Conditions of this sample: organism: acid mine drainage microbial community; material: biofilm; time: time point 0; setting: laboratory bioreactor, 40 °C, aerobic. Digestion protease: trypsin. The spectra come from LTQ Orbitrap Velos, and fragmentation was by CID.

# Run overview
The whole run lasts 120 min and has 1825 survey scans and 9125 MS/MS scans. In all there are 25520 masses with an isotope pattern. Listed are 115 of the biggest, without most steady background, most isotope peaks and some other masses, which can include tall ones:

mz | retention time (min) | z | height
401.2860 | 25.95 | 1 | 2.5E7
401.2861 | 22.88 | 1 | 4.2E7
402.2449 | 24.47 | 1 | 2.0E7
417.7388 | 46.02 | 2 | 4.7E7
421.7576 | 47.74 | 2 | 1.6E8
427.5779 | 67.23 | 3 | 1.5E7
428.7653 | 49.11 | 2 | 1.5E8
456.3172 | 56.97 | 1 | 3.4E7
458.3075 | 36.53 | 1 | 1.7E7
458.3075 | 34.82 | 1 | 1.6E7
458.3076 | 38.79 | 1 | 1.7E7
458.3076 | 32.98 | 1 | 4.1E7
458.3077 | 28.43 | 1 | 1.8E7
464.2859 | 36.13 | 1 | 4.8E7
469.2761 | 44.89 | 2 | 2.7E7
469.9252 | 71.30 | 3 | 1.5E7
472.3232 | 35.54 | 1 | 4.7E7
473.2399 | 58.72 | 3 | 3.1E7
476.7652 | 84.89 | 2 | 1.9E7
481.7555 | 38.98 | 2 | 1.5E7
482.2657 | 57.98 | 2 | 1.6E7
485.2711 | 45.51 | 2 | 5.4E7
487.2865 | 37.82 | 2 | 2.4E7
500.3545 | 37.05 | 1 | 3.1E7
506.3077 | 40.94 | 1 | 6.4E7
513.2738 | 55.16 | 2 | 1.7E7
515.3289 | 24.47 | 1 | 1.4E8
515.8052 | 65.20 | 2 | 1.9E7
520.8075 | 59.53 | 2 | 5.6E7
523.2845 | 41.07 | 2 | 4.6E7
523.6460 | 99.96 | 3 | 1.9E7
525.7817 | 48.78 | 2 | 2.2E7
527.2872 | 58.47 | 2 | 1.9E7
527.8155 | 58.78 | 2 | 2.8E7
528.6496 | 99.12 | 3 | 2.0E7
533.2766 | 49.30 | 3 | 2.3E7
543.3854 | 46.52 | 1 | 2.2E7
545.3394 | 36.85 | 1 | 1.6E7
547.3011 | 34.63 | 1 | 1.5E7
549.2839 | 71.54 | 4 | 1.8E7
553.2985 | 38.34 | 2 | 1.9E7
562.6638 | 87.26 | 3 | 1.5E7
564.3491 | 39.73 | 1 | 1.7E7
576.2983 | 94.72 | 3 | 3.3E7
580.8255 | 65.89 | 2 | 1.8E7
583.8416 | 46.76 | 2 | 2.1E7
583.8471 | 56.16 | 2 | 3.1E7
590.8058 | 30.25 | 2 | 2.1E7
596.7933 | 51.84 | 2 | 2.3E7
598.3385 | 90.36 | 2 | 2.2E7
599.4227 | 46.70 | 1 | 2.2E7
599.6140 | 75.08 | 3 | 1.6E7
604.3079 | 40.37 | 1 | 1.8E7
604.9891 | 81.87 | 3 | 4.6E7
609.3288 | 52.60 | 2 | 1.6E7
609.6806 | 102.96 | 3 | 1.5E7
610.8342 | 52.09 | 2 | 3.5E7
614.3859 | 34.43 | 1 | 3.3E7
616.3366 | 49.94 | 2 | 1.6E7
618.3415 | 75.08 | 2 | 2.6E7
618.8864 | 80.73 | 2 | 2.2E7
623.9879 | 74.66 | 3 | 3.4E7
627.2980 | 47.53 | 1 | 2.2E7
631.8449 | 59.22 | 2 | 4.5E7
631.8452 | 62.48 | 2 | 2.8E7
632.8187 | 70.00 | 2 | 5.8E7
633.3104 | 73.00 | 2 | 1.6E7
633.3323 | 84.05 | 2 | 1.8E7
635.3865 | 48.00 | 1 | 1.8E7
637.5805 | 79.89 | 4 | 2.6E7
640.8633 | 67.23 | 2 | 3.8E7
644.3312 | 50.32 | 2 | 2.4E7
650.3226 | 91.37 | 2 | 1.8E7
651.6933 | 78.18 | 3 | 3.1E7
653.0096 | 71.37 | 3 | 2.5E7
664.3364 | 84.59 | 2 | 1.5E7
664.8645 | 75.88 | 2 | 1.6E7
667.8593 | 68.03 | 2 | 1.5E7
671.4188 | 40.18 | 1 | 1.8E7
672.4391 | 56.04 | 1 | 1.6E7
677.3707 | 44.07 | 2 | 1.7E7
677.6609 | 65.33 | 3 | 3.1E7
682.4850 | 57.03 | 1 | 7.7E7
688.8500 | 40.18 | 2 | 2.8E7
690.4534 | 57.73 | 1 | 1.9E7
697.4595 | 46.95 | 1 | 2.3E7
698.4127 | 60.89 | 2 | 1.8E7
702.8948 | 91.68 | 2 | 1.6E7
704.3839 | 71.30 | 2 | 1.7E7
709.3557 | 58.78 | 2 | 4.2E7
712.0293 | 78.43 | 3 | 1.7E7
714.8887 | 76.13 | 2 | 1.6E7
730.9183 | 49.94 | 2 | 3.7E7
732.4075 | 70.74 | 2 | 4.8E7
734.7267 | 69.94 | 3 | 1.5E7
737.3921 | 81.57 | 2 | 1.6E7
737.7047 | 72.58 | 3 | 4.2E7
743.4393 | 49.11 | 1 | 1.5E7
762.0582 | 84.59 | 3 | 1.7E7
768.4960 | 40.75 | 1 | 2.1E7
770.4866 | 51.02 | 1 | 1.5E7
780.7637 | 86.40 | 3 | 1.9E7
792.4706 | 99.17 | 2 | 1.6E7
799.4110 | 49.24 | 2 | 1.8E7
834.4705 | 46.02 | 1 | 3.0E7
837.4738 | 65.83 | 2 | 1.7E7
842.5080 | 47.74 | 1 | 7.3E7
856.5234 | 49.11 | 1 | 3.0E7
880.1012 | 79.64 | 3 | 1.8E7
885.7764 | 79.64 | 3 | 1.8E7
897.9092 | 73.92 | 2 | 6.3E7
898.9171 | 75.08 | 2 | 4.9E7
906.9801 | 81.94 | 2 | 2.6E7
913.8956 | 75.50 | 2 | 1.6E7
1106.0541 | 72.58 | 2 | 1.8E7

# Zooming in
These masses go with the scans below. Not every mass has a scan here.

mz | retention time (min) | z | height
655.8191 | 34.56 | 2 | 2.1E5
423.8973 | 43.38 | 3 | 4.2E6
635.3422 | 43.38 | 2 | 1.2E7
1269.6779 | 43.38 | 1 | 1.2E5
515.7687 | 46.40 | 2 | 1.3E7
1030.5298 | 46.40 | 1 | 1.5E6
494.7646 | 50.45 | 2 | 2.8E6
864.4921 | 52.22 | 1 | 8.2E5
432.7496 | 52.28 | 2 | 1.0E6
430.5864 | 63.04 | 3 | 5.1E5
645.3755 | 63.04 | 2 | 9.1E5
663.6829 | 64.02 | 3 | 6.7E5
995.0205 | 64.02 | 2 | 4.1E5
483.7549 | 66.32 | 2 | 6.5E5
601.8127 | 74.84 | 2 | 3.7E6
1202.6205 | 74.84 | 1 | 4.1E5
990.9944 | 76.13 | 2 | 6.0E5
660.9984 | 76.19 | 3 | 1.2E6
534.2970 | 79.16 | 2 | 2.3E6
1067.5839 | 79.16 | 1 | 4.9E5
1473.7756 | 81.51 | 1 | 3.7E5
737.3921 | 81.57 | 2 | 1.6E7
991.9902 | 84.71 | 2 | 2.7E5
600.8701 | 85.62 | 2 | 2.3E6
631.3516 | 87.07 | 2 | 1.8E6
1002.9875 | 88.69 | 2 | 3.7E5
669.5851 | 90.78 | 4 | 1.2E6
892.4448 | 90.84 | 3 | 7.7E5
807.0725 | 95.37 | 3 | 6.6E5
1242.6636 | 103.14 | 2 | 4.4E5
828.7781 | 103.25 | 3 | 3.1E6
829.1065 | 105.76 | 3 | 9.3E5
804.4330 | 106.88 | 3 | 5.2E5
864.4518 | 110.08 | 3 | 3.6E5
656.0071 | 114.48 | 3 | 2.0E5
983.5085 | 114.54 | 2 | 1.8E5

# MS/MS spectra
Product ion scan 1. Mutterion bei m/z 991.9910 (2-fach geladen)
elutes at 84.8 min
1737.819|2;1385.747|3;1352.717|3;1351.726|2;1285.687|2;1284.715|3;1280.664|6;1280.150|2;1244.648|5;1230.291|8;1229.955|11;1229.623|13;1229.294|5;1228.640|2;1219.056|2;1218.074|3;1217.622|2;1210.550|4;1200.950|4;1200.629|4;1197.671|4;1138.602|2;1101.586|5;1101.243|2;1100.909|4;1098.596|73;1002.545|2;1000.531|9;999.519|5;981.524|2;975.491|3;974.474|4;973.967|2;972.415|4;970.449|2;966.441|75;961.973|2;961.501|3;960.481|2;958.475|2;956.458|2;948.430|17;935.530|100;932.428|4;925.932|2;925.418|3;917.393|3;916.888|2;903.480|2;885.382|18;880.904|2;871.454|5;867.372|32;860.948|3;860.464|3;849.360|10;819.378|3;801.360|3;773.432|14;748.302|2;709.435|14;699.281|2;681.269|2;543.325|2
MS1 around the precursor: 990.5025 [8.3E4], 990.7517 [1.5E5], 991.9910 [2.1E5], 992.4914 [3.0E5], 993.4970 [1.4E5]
Proposed sequence: TMFSMTSVVPEPM(+15.99)VAIAR
Match probability: 0.90
Other possibilities: nothing close
Peak labels: {"y7": 773.43, "y9": 999.52, "y10": 1098.60, "y11": 1197.67, "y12": 1284.72, "y13": 1385.75, "b6": 699.28, "b8": 885.38, "b11": 1210.55, "b16": 1737.82, "y7-CH4SO": 709.44, "y9-CH4SO": 935.53, "y9-H2O": 981.52, "b6-H2O": 681.27, "b8-H2O": 867.37, "b9-H2O": 966.44}

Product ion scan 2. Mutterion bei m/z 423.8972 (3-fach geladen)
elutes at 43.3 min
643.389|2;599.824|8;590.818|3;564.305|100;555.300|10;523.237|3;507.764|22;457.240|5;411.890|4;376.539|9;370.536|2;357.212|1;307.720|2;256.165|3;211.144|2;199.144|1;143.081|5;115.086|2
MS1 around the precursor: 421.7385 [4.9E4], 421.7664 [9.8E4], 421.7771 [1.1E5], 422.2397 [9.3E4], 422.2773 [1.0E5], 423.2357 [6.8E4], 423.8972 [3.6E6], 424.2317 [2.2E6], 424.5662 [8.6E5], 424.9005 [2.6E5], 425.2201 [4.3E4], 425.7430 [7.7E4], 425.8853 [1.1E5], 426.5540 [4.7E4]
Proposed sequence: AALTALQTESHK
Match probability: 0.90
Other possibilities: nothing close
Peak labels: {"y8²⁺": 457.24, "y9²⁺": 507.76, "y10²⁺": 564.31, "y10³⁺": 376.54, "y11²⁺": 599.82, "b2": 143.08, "b3": 256.17, "b4": 357.21, "y10-H2O²⁺": 555.30, "y11-H2O²⁺": 590.82, "a2": 115.09}

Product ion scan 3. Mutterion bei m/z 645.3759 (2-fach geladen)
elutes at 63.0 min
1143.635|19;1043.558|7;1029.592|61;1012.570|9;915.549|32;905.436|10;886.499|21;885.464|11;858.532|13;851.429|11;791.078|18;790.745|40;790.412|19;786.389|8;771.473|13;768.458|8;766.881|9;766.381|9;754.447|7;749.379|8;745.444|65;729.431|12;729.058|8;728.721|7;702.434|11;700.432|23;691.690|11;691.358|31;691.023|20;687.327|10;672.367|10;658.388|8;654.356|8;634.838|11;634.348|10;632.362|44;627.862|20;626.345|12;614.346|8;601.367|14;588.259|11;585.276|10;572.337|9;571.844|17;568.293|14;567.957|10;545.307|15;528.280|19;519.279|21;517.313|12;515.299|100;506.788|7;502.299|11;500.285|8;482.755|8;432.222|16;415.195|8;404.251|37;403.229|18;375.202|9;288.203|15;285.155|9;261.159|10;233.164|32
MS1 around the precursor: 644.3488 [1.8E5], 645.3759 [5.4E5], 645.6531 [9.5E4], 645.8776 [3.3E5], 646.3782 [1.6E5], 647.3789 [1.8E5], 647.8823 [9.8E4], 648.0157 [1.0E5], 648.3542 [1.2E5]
Proposed sequence: FINGLIIDKEK
Match probability: 0.99
Other possibilities: nothing close
Peak labels: {"y3": 404.25, "y4": 519.28, "y5": 632.36, "y6": 745.44, "y7": 858.53, "y8": 915.55, "y9": 1029.59, "y9²⁺": 515.30, "y10²⁺": 571.84, "b2": 261.16, "b3": 375.20, "b4": 432.22, "b5": 545.31, "b6": 658.39, "b7": 771.47, "b8": 886.50, "b10": 1143.64, "y5-H2O": 614.35, "y9-NH3": 1012.57, "y9-NH3²⁺": 506.79, "b4-NH3": 415.20, "b5-NH3": 528.28, "b7-NH3": 754.45, "a2": 233.16, "a5": 517.31, "ING internal": 285.16}

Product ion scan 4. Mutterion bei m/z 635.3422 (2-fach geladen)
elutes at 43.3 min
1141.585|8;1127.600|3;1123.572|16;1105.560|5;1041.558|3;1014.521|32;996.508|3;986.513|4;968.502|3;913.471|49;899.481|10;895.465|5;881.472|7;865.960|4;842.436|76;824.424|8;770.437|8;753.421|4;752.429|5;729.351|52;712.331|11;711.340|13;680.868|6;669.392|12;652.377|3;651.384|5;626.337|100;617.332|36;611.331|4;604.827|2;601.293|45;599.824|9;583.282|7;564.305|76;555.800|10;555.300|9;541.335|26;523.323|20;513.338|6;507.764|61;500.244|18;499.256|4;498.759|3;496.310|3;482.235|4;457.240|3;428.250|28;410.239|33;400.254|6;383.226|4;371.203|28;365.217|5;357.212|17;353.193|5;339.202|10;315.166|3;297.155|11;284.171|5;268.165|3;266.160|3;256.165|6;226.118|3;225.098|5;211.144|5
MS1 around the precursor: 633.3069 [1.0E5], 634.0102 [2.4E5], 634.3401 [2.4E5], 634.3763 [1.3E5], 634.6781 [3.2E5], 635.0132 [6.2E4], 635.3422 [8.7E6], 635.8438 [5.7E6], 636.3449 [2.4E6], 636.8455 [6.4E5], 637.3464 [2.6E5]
Same neutral mass as scan 2, in a different charge state and at about the same time. Recurring here: scan 2's b3, b4, y8²⁺, y9²⁺, y10²⁺ and y11²⁺.
Proposed sequence: AALTALQTESHK
Match probability: 0.99
Other possibilities: nothing close
Peak labels: {"y2": 284.17, "y3": 371.20, "y4": 500.24, "y5": 601.29, "y6": 729.35, "y7": 842.44, "y8": 913.47, "y8²⁺": 457.24, "y9": 1014.52, "y9²⁺": 507.76, "y10": 1127.60, "y10²⁺": 564.31, "y11²⁺": 599.82, "b3": 256.17, "b4": 357.21, "b5": 428.25, "b6": 541.34, "b7": 669.39, "b8": 770.44, "b9": 899.48, "b10": 986.51, "b11": 1123.57, "y2-H2O": 266.16, "y3-H2O": 353.19, "y4-H2O": 482.24, "y5-H2O": 583.28, "y6-H2O": 711.34, "y6-NH3": 712.33, "y7-H2O": 824.42, "y8-H2O": 895.47, "y9-H2O": 996.51, "y9-H2O²⁺": 498.76, "y10-H2O²⁺": 555.30, "b4-H2O": 339.20, "b5-H2O": 410.24, "b6-H2O": 523.32, "b7-H2O": 651.38, "b8-H2O": 752.43, "b9-H2O": 881.47, "b10-H2O": 968.50, "b11-H2O": 1105.56, "a5": 400.25, "a6": 513.34, "precursor-H2O²⁺": 626.34, "SH internal": 225.10, "y9-H2O²⁺ isotope": 499.26, "y10-H2O²⁺ isotope": 555.80}

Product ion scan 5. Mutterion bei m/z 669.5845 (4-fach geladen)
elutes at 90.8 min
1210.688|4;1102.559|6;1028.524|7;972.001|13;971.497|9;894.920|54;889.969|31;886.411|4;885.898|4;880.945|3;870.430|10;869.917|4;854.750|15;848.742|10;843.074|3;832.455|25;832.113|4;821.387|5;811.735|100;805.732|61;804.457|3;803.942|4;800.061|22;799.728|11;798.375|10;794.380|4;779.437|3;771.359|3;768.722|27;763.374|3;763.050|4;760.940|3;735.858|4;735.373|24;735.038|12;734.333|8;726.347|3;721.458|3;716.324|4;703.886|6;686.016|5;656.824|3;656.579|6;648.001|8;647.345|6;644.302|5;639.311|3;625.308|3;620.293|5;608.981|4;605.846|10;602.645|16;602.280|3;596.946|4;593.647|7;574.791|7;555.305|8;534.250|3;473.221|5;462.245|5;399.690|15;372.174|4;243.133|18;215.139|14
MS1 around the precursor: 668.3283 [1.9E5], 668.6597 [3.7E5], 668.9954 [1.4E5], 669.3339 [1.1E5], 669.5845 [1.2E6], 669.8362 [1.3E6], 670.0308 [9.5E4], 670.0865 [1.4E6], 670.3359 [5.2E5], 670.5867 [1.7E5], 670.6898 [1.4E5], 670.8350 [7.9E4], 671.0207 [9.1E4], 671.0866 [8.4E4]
Proposed sequence: LEETFNYDGSLLHEIYFESLKK
Match probability: 0.99
Other possibilities: nothing close
Peak labels: {"y10²⁺": 647.35, "y11²⁺": 703.89, "y13²⁺": 803.94, "y14²⁺": 832.46, "y14³⁺": 555.31, "y15²⁺": 889.97, "y15³⁺": 593.65, "y16²⁺": 971.50, "y16³⁺": 648.00, "y17²⁺": 1028.52, "y17³⁺": 686.02, "y18³⁺": 735.04, "y19³⁺": 768.72, "y20³⁺": 811.74, "y21³⁺": 854.75, "b2": 243.13, "b3": 372.17, "b4": 473.22, "b5": 620.29, "b6": 734.33, "b5-H2O": 602.28, "b6-H2O": 716.32, "a2": 215.14, "y18³⁺ isotope": 735.37, "y16²⁺ isotope": 972.00}

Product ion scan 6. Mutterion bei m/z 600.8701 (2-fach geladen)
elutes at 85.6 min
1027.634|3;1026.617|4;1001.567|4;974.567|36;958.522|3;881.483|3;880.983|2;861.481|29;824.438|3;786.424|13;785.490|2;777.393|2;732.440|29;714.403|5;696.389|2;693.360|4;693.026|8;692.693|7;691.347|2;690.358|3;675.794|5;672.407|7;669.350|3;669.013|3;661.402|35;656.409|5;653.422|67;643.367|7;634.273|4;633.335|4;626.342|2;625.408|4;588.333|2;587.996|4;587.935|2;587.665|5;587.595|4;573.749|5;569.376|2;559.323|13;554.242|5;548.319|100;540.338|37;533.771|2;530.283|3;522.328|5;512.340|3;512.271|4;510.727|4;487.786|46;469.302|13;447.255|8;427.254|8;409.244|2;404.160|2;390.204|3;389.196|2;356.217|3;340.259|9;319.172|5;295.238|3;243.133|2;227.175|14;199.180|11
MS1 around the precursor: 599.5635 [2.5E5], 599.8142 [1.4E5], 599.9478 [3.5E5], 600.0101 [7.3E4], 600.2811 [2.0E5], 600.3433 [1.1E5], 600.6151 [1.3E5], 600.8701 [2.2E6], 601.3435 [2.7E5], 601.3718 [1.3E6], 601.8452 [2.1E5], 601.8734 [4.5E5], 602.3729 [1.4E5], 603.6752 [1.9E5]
Proposed sequence: ILIEALPYIR
Match probability: 0.99
Other possibilities: nothing close
Peak labels: {"y4": 548.32, "y5": 661.40, "y6": 732.44, "y7": 861.48, "y8": 974.57, "y8²⁺": 487.79, "b2": 227.18, "b3": 340.26, "b4": 469.30, "b5": 540.34, "b6": 653.42, "b9": 1026.62, "b5-H2O": 522.33, "a2": 199.18, "a5": 512.34, "IE internal": 243.13, "LIE internal": 356.22, "LIEA internal": 427.25}

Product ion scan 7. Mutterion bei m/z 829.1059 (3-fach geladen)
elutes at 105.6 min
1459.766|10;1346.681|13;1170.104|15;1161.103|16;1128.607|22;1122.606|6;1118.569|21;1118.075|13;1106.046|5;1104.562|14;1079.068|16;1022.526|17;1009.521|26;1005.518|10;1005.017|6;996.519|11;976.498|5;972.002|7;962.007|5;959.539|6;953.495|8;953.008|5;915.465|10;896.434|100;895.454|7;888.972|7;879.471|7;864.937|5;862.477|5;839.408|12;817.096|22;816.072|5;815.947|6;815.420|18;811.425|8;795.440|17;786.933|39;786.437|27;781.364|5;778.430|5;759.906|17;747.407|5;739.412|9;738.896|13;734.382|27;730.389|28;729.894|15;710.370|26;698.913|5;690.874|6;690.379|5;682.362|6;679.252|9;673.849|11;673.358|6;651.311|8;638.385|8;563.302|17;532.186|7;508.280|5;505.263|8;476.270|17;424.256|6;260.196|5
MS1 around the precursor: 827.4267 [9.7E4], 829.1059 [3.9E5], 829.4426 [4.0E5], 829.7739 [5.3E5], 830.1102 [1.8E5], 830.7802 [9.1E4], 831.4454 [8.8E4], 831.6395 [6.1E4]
Proposed sequence: QTVITLTSFDKELLGQ(+0.98)FSSEIK
Match probability: 0.99
Other possibilities: nothing close
Peak labels: {"y2": 260.20, "y4": 476.27, "y5": 563.30, "y6": 710.37, "y7": 839.41, "y8": 896.43, "y9": 1009.52, "y9²⁺": 505.26, "y10": 1122.61, "y12²⁺": 690.38, "y15²⁺": 864.94, "y16²⁺": 915.47, "y17²⁺": 972.00, "y18²⁺": 1022.53, "y19²⁺": 1079.07, "y20²⁺": 1128.61, "b12²⁺": 682.36, "b13²⁺": 738.90, "b14²⁺": 795.44, "b17²⁺": 962.01, "b18²⁺": 1005.52, "b21²⁺": 1170.10, "b4-H2O": 424.26, "b6-H2O": 638.39, "b12-NH3": 1346.68, "b12-H2O²⁺": 673.36, "b12-NH3²⁺": 673.85, "b13-NH3": 1459.77, "b13-H2O²⁺": 729.89, "b13-NH3²⁺": 730.39, "b14-H2O²⁺": 786.44, "b14-NH3²⁺": 786.93, "b16-H2O²⁺": 879.47, "b17-H2O²⁺": 953.01, "b17-NH3²⁺": 953.50, "b18-H2O²⁺": 996.52, "b20-H2O²⁺": 1104.56, "b21-H2O²⁺": 1161.10}

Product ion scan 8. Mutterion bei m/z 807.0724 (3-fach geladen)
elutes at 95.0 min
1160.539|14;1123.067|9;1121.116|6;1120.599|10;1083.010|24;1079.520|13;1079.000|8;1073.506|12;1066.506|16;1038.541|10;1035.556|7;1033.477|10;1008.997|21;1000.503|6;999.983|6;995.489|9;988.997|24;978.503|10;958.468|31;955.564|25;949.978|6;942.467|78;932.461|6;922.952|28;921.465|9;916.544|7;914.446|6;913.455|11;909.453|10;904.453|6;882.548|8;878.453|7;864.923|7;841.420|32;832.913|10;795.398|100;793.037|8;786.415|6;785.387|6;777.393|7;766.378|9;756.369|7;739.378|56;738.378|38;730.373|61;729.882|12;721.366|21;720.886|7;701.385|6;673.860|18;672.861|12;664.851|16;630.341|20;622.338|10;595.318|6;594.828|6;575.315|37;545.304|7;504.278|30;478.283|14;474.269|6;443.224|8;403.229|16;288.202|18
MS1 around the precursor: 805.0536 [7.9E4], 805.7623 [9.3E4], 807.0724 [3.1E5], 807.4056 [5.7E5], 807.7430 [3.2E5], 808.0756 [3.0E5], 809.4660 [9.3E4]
Proposed sequence: SGAQVIDAHVPLASMFGYATDLR
Match probability: 0.99
Other possibilities: nothing close
Peak labels: {"y2": 288.20, "y3": 403.23, "y4": 504.28, "y5": 575.32, "y6": 738.38, "y7": 795.40, "y8": 942.47, "y9": 1073.51, "y10": 1160.54, "y13²⁺": 721.37, "y17²⁺": 932.46, "y18²⁺": 989.00, "y19²⁺": 1038.54, "b5": 443.22, "b10": 978.50, "b12²⁺": 594.83, "b13²⁺": 630.34, "b14²⁺": 673.86, "b15²⁺": 739.38, "b17²⁺": 841.42, "b18²⁺": 922.95, "b19²⁺": 958.47, "b20²⁺": 1009.00, "b21²⁺": 1066.51, "y7-H2O": 777.39, "b14-H2O²⁺": 664.85, "b15-H2O²⁺": 730.37, "b17-NH3²⁺": 832.91, "b18-NH3²⁺": 914.45, "b20-H2O²⁺": 999.98}

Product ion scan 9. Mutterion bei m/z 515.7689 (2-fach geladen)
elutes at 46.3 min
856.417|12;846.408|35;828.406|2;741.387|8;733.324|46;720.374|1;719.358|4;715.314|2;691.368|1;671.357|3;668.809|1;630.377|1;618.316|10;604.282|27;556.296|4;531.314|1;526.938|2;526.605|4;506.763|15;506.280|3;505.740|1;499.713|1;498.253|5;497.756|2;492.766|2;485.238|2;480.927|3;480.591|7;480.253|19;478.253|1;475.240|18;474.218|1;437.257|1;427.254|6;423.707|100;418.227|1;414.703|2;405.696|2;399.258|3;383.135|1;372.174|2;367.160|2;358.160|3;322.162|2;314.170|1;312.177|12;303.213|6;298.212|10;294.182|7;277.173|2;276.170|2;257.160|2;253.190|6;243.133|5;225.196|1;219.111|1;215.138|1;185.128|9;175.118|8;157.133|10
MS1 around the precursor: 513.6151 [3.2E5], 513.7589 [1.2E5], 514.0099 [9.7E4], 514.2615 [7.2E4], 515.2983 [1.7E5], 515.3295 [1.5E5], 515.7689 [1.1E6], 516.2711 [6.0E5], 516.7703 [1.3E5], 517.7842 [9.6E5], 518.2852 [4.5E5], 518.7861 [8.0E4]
Proposed sequence: ALLEEYHR
Match probability: 0.99
Other possibilities: nothing close
Peak labels: {"y1": 175.12, "y2": 312.18, "y3": 475.24, "y4": 604.28, "y5": 733.32, "y6": 846.41, "y6²⁺": 423.71, "y7²⁺": 480.25, "b2": 185.13, "b3": 298.21, "b4": 427.25, "b5": 556.30, "b6": 719.36, "b7": 856.42, "y5-H2O": 715.31, "y5-H2O²⁺": 358.16, "y6-H2O²⁺": 414.70, "a2": 157.13, "a4": 399.26, "a6": 691.37, "precursor-H2O²⁺": 506.76, "LE-CO internal": 215.14, "LE internal": 243.13, "LEE internal": 372.17}

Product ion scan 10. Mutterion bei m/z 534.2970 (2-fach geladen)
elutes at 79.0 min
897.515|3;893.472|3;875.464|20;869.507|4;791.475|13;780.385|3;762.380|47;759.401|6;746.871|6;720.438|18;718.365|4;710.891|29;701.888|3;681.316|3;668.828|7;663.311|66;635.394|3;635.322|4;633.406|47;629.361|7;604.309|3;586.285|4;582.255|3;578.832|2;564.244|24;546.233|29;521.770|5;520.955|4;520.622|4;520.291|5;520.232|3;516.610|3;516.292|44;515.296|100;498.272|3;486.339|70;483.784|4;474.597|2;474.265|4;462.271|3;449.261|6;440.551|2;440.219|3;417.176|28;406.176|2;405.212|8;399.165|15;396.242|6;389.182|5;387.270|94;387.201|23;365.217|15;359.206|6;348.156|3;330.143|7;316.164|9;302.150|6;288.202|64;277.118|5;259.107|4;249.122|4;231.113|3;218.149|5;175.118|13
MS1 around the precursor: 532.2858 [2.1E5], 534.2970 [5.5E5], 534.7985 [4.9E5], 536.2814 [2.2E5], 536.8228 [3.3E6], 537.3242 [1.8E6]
Proposed sequence: EFASFVVLR
Match probability: 0.99
Other possibilities: nothing close
Peak labels: {"y1": 175.12, "y2": 288.20, "y3": 387.27, "y4": 486.34, "y5": 633.41, "y6": 720.44, "y7": 791.48, "y7²⁺": 396.24, "b2": 277.12, "b3": 348.16, "b5": 582.26, "b6": 681.32, "b7": 780.39, "b8": 893.47, "b2-H2O": 259.11, "b3-H2O": 330.14, "b4-H2O": 417.18, "b5-H2O": 564.24, "b6-H2O": 663.31, "b7-H2O": 762.38, "b8-H2O": 875.46, "a2": 249.12, "ASFV internal": 405.21}

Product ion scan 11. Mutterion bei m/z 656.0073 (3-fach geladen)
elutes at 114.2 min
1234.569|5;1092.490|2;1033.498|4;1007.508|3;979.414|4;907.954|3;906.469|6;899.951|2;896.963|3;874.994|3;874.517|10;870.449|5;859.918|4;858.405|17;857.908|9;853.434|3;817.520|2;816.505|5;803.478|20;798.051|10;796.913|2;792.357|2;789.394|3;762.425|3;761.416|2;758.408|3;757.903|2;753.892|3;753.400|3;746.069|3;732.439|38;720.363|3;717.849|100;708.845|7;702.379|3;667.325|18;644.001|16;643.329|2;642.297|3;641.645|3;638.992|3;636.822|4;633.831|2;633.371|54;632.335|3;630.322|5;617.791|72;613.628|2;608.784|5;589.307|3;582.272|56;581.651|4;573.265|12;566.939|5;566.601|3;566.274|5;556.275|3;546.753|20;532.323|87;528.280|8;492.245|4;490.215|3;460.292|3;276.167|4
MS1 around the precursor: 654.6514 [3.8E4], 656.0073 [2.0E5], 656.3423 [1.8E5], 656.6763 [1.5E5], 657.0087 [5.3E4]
Proposed sequence: QFASMEGEVLAAVTPLFR
Match probability: 0.90
Other possibilities: nothing close
Peak labels: {"y4": 532.32, "y5": 633.37, "y6": 732.44, "y7": 803.48, "y8": 874.52, "b9": 979.41, "b10": 1092.49, "b12": 1234.57, "y14-H2O²⁺": 757.90, "y14-NH3²⁺": 758.41}

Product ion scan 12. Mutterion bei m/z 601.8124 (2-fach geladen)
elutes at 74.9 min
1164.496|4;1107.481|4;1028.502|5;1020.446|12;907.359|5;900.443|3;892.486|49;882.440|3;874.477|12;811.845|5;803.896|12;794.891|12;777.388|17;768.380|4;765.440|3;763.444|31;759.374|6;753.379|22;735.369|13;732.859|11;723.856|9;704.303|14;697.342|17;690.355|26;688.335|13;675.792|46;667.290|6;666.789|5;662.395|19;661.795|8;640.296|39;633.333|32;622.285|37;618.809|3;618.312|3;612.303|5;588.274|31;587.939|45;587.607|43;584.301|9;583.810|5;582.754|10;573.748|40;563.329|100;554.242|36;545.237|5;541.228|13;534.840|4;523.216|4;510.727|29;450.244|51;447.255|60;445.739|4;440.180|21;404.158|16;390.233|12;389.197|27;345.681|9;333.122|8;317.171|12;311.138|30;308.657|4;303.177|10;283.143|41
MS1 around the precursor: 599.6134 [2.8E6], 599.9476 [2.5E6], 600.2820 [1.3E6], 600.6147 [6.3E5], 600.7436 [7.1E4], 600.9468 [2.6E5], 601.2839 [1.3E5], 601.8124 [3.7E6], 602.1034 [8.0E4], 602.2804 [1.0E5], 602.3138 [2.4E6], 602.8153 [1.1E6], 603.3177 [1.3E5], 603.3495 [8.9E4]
Proposed sequence: YFETVIFQR
Match probability: 0.99
Other possibilities: nothing close
Peak labels: {"y2": 303.18, "y3": 450.24, "y4": 563.33, "y5": 662.40, "y6": 763.44, "y7": 892.49, "b2": 311.14, "b3": 440.18, "b4": 541.23, "b5": 640.30, "b6": 753.38, "b7": 900.44, "b8": 1028.50, "y7-H2O": 874.48, "b4-H2O": 523.22, "b5-H2O": 622.29, "b6-H2O": 735.37, "b7-H2O": 882.44, "a2": 283.14, "a5": 612.30}

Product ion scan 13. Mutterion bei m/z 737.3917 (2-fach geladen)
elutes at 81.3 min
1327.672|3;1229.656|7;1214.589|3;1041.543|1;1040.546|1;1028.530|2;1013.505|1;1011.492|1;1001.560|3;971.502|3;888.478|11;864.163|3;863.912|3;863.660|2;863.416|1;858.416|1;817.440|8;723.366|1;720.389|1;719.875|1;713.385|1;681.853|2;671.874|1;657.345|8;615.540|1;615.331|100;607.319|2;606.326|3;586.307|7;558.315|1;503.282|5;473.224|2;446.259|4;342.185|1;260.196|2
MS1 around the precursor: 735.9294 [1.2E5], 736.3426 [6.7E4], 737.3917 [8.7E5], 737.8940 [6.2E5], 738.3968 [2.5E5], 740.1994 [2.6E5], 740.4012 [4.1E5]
Proposed sequence: MLPMIASNLGGELK
Match probability: 0.99
Other possibilities: nothing close
Peak labels: {"y2": 260.20, "y4": 446.26, "y5": 503.28, "y8": 817.44, "y9": 888.48, "y10": 1001.56, "y12": 1229.66, "y12²⁺": 615.33, "y13²⁺": 671.87, "b3": 342.19, "b4": 473.22, "b5": 586.31, "b6": 657.35, "b8": 858.42, "b9": 971.50, "b10": 1028.53, "b12": 1214.59, "b13": 1327.67, "y7-NH3": 713.39, "y12-H2O²⁺": 606.33, "b10-NH3": 1011.49, "a5": 558.32}

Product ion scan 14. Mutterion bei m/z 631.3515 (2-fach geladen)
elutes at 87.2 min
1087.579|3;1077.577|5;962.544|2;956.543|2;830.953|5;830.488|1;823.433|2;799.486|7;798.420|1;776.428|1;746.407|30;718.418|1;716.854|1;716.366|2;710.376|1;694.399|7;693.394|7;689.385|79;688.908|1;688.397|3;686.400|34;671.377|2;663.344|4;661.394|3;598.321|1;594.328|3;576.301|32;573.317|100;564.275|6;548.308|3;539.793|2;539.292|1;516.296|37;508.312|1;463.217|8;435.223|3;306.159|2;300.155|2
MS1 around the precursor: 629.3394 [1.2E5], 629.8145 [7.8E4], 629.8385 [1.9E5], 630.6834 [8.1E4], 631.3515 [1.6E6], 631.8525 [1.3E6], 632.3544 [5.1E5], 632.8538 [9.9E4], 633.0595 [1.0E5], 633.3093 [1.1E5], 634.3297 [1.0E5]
Proposed sequence: AIDYLLGPIMR
Match probability: 0.99
Other possibilities: nothing close
Peak labels: {"y2": 306.16, "y4": 516.30, "y5": 573.32, "y6": 686.40, "y7": 799.49, "y8": 962.54, "y9": 1077.58, "y9²⁺": 539.29, "b3": 300.16, "b4": 463.22, "b5": 576.30, "b6": 689.39, "b7": 746.41, "b9": 956.54, "b10": 1087.58, "b6-H2O": 671.38, "a4": 435.22, "a5": 548.31, "a6": 661.39, "y9²⁺ isotope": 539.79}

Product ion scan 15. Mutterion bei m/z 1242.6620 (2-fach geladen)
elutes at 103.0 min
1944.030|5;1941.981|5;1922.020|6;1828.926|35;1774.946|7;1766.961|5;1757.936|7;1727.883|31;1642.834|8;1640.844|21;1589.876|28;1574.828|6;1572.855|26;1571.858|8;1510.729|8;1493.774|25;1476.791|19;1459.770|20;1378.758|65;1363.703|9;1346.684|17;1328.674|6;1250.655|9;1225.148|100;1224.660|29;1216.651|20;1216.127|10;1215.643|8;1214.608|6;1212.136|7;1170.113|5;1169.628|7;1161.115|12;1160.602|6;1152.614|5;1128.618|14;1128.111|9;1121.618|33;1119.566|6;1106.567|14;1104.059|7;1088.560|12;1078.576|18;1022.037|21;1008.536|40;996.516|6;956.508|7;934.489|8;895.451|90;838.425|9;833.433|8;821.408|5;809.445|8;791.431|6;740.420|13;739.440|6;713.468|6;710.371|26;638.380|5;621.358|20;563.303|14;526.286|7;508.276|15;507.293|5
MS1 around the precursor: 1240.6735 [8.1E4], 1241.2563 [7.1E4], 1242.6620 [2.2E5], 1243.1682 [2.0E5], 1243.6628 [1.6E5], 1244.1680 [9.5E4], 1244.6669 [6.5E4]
Relative to scan 7, this peptide measures about 0.99 Da lighter. The peaks in common include scan 7's y5 and y6. Moved by the same mass, divided by the ion's charge: that scan's y7 to 838.43, y8 to 895.45, y9 to 1008.54, y10 to 1121.62, y18²⁺ to 1022.04.
Proposed sequence: QTVITLTSFDKELLGQFSSEIK
Match probability: 0.99
Other possibilities: nothing close
Peak labels: {"y5": 563.30, "y6": 710.37, "y7": 838.43, "y8": 895.45, "y9": 1008.54, "y10": 1121.62, "y11": 1250.66, "y12": 1378.76, "y13": 1493.77, "y14": 1640.84, "y15": 1727.88, "y16": 1828.93, "y18²⁺": 1022.04, "y19²⁺": 1078.58, "y20²⁺": 1128.11, "b10": 1106.57, "b12": 1363.70, "b13": 1476.79, "b14": 1589.88, "b16": 1774.95, "b17": 1922.02, "y7-NH3": 821.41, "y21-NH3²⁺": 1170.11, "b5-NH3": 526.29, "b6-H2O": 638.38, "b7-H2O": 739.44, "b7-NH3": 740.42, "b10-H2O": 1088.56, "b11-H2O": 1216.65, "b12-NH3": 1346.68, "b13-NH3": 1459.77, "b14-H2O": 1571.86, "b14-NH3": 1572.86, "b16-NH3": 1757.94, "b18-NH3²⁺": 996.52, "b20-H2O²⁺": 1104.06, "b21-H2O²⁺": 1160.60, "y20²⁺ isotope": 1128.62}

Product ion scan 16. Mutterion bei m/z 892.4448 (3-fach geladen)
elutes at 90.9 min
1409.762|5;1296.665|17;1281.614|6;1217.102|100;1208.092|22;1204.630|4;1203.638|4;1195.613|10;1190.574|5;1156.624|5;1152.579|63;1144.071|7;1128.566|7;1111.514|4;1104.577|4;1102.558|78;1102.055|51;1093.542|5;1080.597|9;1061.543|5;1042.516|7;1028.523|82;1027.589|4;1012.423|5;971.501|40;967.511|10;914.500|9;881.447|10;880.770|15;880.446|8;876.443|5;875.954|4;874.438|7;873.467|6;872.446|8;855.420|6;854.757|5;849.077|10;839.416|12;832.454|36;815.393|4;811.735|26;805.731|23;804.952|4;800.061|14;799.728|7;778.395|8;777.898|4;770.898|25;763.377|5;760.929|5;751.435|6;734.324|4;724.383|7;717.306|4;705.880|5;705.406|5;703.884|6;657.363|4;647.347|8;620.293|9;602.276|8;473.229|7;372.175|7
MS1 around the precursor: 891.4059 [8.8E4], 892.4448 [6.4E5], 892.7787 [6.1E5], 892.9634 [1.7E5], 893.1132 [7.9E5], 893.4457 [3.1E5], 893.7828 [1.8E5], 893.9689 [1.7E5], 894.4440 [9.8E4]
The same neutral mass as scan 5, in a different charge state and at about the same time. Recurring here: scan 5's b4, b5, y10²⁺, y11²⁺, y14²⁺, y16²⁺, y17²⁺ and y20³⁺.
Proposed sequence: LEETFNYDGSLLHEIYFESLKK
Match probability: 0.99
Other possibilities: nothing close
Peak labels: {"y6": 751.44, "y7": 914.50, "y8": 1027.59, "y9": 1156.62, "y10²⁺": 647.35, "y11²⁺": 703.88, "y14²⁺": 832.45, "y16²⁺": 971.50, "y17²⁺": 1028.52, "y18²⁺": 1102.06, "y19²⁺": 1152.58, "y20²⁺": 1217.10, "y20³⁺": 811.74, "y21²⁺": 1281.61, "b3": 372.18, "b4": 473.23, "b5": 620.29, "b8": 1012.42, "y15-NH3²⁺": 881.45, "y18-NH3²⁺": 1093.54, "y19-NH3²⁺": 1144.07, "y20-H2O²⁺": 1208.09, "b5-H2O": 602.28, "b6-NH3": 717.31, "y18²⁺ isotope": 1102.56}

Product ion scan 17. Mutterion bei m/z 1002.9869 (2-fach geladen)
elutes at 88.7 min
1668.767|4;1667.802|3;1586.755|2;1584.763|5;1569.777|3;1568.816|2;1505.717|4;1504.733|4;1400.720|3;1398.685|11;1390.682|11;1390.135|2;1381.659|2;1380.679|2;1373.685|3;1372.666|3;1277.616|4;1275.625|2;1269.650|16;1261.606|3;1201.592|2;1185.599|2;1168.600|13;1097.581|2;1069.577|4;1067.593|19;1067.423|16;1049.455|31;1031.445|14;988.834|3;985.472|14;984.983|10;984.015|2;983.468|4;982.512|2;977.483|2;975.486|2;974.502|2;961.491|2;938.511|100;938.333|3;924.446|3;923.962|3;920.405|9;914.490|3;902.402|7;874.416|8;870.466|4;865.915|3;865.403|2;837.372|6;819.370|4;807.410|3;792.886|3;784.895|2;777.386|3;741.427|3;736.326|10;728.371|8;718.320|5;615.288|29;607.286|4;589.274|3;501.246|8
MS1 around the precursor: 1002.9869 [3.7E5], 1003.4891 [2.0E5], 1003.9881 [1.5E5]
Proposed sequence: SAVYWETTEPLLNYYR
Match probability: 0.99
Other possibilities: nothing close
Peak labels: {"y3": 501.25, "y4": 615.29, "y5": 728.37, "y7": 938.51, "y9": 1168.60, "y10": 1269.65, "y11": 1398.69, "y12": 1584.76, "y12²⁺": 792.89, "y13²⁺": 874.42, "y14²⁺": 923.96, "b5": 607.29, "b6": 736.33, "b7": 837.37, "b11": 1277.62, "b12": 1390.68, "b13": 1504.73, "b14": 1667.80, "y11-H2O": 1380.68, "y11-NH3": 1381.66, "y13-H2O²⁺": 865.40, "y13-NH3²⁺": 865.92, "b5-H2O": 589.27, "b6-H2O": 718.32, "b7-H2O": 819.37, "b8-H2O": 920.41, "b9-H2O": 1049.46, "b12-H2O": 1372.67}

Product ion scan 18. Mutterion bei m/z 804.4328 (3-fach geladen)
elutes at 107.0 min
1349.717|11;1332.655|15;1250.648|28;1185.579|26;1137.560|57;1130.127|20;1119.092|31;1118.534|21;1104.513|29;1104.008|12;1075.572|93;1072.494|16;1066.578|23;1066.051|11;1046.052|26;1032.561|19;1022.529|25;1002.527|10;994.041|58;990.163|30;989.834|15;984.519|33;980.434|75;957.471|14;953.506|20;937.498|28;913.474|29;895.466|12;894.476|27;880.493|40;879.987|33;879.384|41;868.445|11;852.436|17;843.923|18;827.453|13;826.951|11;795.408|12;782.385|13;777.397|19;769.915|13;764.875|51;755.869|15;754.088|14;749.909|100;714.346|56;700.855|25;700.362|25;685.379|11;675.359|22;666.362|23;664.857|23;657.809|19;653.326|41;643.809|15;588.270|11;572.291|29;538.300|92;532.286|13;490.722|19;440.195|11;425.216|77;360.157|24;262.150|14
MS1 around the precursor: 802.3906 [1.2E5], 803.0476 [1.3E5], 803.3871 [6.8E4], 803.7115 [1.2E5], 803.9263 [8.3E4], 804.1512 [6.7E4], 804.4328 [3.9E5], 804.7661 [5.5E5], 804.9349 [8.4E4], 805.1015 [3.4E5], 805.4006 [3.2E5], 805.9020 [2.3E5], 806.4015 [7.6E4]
Proposed sequence: VIAIDPLKEDAYVALFDLYSR
Match probability: 0.90
Other possibilities: nothing close
Peak labels: {"y2": 262.15, "y3": 425.22, "y4": 538.30, "y5": 653.33, "y7": 913.47, "y8": 984.52, "b12²⁺": 664.86, "b14²⁺": 749.91, "b16²⁺": 879.99, "b17²⁺": 937.50, "b18²⁺": 994.04, "b19²⁺": 1075.57, "b20²⁺": 1119.09, "y6-H2O": 782.39, "y7-H2O": 895.47, "b19-H2O²⁺": 1066.58, "b16²⁺ isotope": 880.49}

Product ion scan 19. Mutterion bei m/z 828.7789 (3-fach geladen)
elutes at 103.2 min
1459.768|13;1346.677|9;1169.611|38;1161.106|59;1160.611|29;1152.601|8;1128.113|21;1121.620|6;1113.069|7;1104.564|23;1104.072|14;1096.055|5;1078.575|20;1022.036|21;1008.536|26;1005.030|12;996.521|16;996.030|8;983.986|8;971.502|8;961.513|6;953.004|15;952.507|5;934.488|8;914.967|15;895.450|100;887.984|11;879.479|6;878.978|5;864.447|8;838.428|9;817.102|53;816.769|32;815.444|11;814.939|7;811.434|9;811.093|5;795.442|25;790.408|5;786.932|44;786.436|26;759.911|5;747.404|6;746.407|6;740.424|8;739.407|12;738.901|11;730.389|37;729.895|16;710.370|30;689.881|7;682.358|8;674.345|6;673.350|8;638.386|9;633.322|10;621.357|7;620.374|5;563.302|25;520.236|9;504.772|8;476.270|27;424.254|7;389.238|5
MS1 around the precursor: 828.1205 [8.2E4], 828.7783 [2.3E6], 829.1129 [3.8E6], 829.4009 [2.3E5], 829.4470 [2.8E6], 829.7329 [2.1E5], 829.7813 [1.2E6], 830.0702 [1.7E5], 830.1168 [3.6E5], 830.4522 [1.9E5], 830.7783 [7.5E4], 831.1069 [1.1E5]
The same neutral mass as scan 15, in a different charge state and at about the same time. The peaks in common include scan 15's y6, y7, y8, y9, y10, y18²⁺, y19²⁺ and y20²⁺.
Proposed sequence: QTVITLTSFDKELLGQFSSEIK
Match probability: 0.99
Other possibilities: nothing close
Peak labels: {"y3": 389.24, "y4": 476.27, "y5": 563.30, "y6": 710.37, "y7": 838.43, "y8": 895.45, "y9": 1008.54, "y9²⁺": 504.77, "y10": 1121.62, "y12²⁺": 689.88, "y15²⁺": 864.45, "y16²⁺": 914.97, "y17²⁺": 971.50, "y18²⁺": 1022.04, "y19²⁺": 1078.58, "y20²⁺": 1128.11, "b12²⁺": 682.36, "b13²⁺": 738.90, "b14²⁺": 795.44, "b16²⁺": 887.98, "b17²⁺": 961.51, "b18²⁺": 1005.03, "b20²⁺": 1113.07, "b21²⁺": 1169.61, "b4-H2O": 424.25, "b6-H2O": 638.39, "b7-NH3": 740.42, "b12-NH3": 1346.68, "b12-H2O²⁺": 673.35, "b13-NH3": 1459.77, "b13-H2O²⁺": 729.90, "b13-NH3²⁺": 730.39, "b14-H2O²⁺": 786.44, "b14-NH3²⁺": 786.93, "b15-H2O²⁺": 814.94, "b15-NH3²⁺": 815.44, "b16-H2O²⁺": 878.98, "b17-H2O²⁺": 952.51, "b17-NH3²⁺": 953.00, "b18-H2O²⁺": 996.03, "b18-NH3²⁺": 996.52, "b20-H2O²⁺": 1104.07, "b20-NH3²⁺": 1104.56, "b21-H2O²⁺": 1160.61, "b21-NH3²⁺": 1161.11, "FDKE internal": 520.24, "b13²⁺ isotope": 739.41, "b16-H2O²⁺ isotope": 879.48}

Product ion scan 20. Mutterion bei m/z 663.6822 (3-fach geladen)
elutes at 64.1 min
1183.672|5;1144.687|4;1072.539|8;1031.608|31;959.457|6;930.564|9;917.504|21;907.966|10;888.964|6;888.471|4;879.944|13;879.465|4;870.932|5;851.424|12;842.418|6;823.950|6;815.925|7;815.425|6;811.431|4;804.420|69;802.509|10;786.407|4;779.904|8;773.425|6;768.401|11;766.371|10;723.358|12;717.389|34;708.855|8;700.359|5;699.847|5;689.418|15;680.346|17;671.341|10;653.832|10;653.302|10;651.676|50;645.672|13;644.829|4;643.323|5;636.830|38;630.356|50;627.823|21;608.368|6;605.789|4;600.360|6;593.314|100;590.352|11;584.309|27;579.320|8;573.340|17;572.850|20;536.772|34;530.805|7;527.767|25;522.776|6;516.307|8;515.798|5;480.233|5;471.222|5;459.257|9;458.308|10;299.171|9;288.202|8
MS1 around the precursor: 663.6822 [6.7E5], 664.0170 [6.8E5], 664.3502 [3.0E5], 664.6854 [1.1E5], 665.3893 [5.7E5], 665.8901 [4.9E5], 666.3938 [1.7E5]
Proposed sequence: GGVETSNRGTILSSGDGILR
Match probability: 0.99
Other possibilities: nothing close
Peak labels: {"y2": 288.20, "y4": 458.31, "y5": 573.34, "y6": 630.36, "y7": 717.39, "y8": 804.42, "y9": 917.50, "y9²⁺": 459.26, "y10²⁺": 515.80, "y15²⁺": 773.43, "y16²⁺": 823.95, "y17²⁺": 888.47, "b10": 959.46, "b10²⁺": 480.23, "b11": 1072.54, "b11²⁺": 536.77, "b12²⁺": 593.31, "b13²⁺": 636.83, "b14²⁺": 680.35, "b15²⁺": 708.86, "b16²⁺": 766.37, "b18²⁺": 851.42, "b19²⁺": 907.97, "y7-NH3": 700.36, "y8-H2O": 786.41, "y16-NH3²⁺": 815.43, "y17-H2O²⁺": 879.47, "y17-NH3²⁺": 879.94, "b10-H2O²⁺": 471.22, "b11-H2O²⁺": 527.77, "b12-H2O²⁺": 584.31, "b13-H2O²⁺": 627.82, "b14-H2O²⁺": 671.34, "b15-H2O²⁺": 699.85, "b18-H2O²⁺": 842.42, "y16-NH3²⁺ isotope": 815.93}

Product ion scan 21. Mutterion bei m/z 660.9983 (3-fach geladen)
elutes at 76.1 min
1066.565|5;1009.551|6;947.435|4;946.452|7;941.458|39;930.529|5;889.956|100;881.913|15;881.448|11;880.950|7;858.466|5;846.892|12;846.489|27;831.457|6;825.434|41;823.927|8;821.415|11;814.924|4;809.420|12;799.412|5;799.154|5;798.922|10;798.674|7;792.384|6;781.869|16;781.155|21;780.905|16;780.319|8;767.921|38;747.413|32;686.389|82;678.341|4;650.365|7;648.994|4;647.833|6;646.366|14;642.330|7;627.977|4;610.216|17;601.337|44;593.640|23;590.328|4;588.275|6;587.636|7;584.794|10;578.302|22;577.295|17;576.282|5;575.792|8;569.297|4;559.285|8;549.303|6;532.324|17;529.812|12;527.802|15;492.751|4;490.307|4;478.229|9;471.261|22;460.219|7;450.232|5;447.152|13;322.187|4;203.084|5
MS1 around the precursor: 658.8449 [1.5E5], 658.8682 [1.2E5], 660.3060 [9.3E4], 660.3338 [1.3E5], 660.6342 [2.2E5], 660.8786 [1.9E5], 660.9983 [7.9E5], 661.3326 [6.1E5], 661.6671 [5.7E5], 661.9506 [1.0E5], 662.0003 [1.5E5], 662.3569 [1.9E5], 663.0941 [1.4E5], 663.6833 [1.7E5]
Proposed sequence: VCQ(+0.98)DYGLFIPEANINKR
Match probability: 0.99
Other possibilities: nothing close
Peak labels: {"y8²⁺": 471.26, "y9²⁺": 527.80, "y10²⁺": 601.34, "y12²⁺": 686.39, "y13²⁺": 767.92, "y14²⁺": 825.43, "y15²⁺": 889.96, "y15³⁺": 593.64, "y16²⁺": 941.46, "y16³⁺": 627.98, "b2": 203.08, "b4": 447.15, "b5": 610.22, "b7": 780.32, "y15-H2O²⁺": 880.95, "y15-NH3²⁺": 881.45}

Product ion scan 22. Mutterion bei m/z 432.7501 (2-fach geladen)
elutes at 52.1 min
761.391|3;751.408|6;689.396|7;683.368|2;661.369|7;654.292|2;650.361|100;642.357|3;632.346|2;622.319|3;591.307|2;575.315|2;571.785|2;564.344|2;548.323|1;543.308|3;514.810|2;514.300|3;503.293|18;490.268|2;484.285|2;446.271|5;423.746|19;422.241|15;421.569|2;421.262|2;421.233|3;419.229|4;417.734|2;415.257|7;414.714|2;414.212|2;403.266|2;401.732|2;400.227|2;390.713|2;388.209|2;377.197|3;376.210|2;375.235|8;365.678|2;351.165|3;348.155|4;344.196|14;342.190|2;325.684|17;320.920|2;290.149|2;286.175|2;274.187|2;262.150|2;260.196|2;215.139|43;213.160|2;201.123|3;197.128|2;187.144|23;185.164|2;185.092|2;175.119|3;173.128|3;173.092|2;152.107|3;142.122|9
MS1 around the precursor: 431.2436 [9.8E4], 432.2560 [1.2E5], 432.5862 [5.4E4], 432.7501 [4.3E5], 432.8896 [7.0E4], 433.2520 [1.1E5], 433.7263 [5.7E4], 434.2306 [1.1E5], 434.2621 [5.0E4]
Proposed sequence: ITFGATVR
Match probability: 0.99
Other possibilities: nothing close
Peak labels: {"y1": 175.12, "y2": 274.19, "y3": 375.24, "y4": 446.27, "y5": 503.29, "y6": 650.36, "y6²⁺": 325.68, "y7": 751.41, "y7²⁺": 376.21, "b2": 215.14, "b4": 419.23, "b5": 490.27, "b6": 591.31, "y6-H2O": 632.35, "b2-H2O": 197.13, "b3-H2O": 344.20, "a2": 187.14, "precursor-H2O²⁺": 423.75, "AT internal": 173.09, "TV-CO internal": 173.13, "TV internal": 201.12}

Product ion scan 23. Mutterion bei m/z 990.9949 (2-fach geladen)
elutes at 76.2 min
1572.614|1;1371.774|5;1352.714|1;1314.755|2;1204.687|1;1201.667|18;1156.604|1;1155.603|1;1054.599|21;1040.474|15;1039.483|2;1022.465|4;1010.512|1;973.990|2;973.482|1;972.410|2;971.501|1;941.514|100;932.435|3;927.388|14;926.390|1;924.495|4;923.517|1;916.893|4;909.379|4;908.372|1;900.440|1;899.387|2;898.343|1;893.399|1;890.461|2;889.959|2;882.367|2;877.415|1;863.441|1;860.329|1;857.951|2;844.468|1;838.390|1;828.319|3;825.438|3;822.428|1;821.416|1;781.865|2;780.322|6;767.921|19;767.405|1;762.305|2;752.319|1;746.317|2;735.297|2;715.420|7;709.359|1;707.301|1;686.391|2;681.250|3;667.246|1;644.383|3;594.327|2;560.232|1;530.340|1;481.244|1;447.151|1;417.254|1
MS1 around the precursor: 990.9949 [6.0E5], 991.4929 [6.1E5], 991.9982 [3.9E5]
Same neutral mass as scan 21, in a different charge state and at about the same time. Shared peaks include scan 21's b4, b7, y12²⁺, y13²⁺, y14²⁺ and y15²⁺.
Proposed sequence: VCQ(+0.98)DYGLFIPEANINKR
Match probability: 0.98
Other possibilities: nothing close
Peak labels: {"y3": 417.25, "y4": 530.34, "y5": 644.38, "y6": 715.42, "y7": 844.47, "y8": 941.51, "y9": 1054.60, "y10": 1201.67, "y11": 1314.76, "y12": 1371.77, "y12²⁺": 686.39, "y13²⁺": 767.92, "y14²⁺": 825.44, "y15²⁺": 889.96, "b4": 447.15, "b7": 780.32, "b8": 927.39, "b9": 1040.47, "y8-NH3": 924.50, "b7-H2O": 762.31, "b8-H2O": 909.38, "b9-H2O": 1022.47, "YGLF internal": 481.24, "y15²⁺ isotope": 890.46}

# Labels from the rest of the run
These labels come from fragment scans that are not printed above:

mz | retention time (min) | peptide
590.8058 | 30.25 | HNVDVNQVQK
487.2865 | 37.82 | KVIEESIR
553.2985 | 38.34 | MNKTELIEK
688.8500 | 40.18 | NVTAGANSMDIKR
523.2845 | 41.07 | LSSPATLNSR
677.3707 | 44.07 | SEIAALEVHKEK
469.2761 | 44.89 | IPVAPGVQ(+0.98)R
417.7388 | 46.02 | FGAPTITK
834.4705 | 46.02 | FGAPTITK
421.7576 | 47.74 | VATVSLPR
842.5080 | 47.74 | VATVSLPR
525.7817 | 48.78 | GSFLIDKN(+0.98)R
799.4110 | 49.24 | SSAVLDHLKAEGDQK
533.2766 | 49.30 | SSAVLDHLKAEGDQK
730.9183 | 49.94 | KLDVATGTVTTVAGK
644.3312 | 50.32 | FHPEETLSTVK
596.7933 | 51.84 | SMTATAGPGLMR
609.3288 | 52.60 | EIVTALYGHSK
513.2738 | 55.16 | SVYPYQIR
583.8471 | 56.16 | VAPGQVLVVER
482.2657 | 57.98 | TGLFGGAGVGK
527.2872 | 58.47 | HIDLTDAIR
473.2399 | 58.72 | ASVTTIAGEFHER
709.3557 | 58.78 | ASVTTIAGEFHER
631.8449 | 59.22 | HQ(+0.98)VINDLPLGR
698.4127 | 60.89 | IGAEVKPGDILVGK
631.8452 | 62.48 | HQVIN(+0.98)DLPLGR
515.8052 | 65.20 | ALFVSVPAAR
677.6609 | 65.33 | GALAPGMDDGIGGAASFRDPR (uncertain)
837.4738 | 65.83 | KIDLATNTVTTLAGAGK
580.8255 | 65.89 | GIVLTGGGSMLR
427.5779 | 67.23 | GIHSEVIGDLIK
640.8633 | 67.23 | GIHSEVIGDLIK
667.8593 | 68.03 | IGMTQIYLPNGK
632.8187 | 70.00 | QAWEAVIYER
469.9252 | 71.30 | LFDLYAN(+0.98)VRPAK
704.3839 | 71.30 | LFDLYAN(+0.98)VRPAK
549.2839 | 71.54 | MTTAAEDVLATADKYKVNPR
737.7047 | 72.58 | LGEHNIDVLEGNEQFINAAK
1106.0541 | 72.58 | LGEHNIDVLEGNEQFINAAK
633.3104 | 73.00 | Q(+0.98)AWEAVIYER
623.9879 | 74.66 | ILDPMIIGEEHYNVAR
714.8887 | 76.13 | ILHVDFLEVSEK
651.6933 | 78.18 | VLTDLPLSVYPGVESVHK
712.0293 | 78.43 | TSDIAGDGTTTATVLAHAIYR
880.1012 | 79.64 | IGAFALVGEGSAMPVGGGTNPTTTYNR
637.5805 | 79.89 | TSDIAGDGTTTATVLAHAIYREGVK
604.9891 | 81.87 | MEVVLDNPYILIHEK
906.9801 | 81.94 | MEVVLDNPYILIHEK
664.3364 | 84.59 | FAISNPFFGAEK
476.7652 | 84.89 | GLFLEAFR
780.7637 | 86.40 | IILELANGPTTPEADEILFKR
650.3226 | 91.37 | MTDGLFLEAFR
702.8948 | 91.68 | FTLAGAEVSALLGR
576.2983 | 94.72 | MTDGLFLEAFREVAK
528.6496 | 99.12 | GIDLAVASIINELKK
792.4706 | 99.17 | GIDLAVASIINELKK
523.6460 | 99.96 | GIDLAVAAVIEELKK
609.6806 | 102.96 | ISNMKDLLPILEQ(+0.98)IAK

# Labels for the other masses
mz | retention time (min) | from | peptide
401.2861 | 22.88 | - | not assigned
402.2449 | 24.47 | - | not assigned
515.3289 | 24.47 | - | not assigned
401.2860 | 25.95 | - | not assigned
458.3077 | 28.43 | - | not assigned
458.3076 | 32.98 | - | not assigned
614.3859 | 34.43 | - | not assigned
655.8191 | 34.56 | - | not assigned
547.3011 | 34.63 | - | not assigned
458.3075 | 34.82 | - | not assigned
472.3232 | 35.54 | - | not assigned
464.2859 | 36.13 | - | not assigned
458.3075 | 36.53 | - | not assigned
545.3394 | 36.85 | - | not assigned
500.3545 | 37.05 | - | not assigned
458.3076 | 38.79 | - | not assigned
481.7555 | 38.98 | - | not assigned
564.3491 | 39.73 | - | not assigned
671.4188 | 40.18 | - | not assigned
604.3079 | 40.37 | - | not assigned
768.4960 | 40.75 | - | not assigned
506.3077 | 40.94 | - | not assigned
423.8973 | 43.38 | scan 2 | AALTALQTESHK
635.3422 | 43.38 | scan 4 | AALTALQTESHK
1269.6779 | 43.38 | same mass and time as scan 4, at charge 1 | AALTALQTESHK
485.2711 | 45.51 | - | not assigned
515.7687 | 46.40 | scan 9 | ALLEEYHR
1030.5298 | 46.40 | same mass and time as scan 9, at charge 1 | ALLEEYHR
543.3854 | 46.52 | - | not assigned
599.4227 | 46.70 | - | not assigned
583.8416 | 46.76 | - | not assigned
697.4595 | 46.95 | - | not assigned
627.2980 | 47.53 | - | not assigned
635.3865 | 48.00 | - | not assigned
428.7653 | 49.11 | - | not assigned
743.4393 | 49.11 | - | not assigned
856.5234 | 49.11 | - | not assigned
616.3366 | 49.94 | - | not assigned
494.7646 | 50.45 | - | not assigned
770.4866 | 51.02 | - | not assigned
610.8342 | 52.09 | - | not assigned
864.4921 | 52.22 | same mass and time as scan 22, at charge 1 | ITFGATVR
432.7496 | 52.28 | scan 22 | ITFGATVR
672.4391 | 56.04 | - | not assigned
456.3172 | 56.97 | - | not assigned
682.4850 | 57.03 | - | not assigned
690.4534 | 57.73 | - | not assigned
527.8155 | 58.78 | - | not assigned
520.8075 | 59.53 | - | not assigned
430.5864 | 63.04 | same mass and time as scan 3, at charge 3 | FINGLIIDKEK
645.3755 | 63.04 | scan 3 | FINGLIIDKEK
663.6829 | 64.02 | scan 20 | GGVETSNRGTILSSGDGILR
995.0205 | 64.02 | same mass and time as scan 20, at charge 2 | GGVETSNRGTILSSGDGILR
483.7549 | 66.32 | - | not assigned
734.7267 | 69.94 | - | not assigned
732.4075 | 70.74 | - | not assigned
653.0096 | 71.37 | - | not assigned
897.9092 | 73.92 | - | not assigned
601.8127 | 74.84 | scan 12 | YFETVIFQR
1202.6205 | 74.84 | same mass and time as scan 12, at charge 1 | YFETVIFQR
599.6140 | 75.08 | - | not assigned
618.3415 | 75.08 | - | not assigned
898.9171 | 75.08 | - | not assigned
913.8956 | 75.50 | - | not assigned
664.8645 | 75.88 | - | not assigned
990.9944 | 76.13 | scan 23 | VCQ(+0.98)DYGLFIPEANINKR
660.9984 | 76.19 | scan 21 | VCQ(+0.98)DYGLFIPEANINKR
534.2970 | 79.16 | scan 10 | EFASFVVLR
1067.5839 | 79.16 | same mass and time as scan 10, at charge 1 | EFASFVVLR
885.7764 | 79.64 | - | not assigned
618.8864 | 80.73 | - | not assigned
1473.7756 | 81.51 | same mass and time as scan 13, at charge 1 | MLPMIASNLGGELK
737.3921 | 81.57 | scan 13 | MLPMIASNLGGELK
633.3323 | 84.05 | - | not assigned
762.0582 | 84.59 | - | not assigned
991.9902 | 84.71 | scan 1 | TMFSMTSVVPEPM(+15.99)VAIAR
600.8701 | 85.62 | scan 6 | ILIEALPYIR
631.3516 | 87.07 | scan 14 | AIDYLLGPIMR
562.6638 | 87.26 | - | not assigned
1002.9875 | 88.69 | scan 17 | SAVYWETTEPLLNYYR
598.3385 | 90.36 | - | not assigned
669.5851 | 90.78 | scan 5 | LEETFNYDGSLLHEIYFESLKK
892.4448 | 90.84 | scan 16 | LEETFNYDGSLLHEIYFESLKK
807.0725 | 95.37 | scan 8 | SGAQVIDAHVPLASMFGYATDLR
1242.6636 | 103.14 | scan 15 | QTVITLTSFDKELLGQFSSEIK
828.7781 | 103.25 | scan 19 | QTVITLTSFDKELLGQFSSEIK
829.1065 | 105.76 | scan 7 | QTVITLTSFDKELLGQ(+0.98)FSSEIK
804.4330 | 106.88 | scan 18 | VIAIDPLKEDAYVALFDLYSR
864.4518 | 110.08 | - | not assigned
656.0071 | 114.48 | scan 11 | QFASMEGEVLAAVTPLFR
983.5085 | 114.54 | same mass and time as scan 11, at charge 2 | QFASMEGEVLAAVTPLFR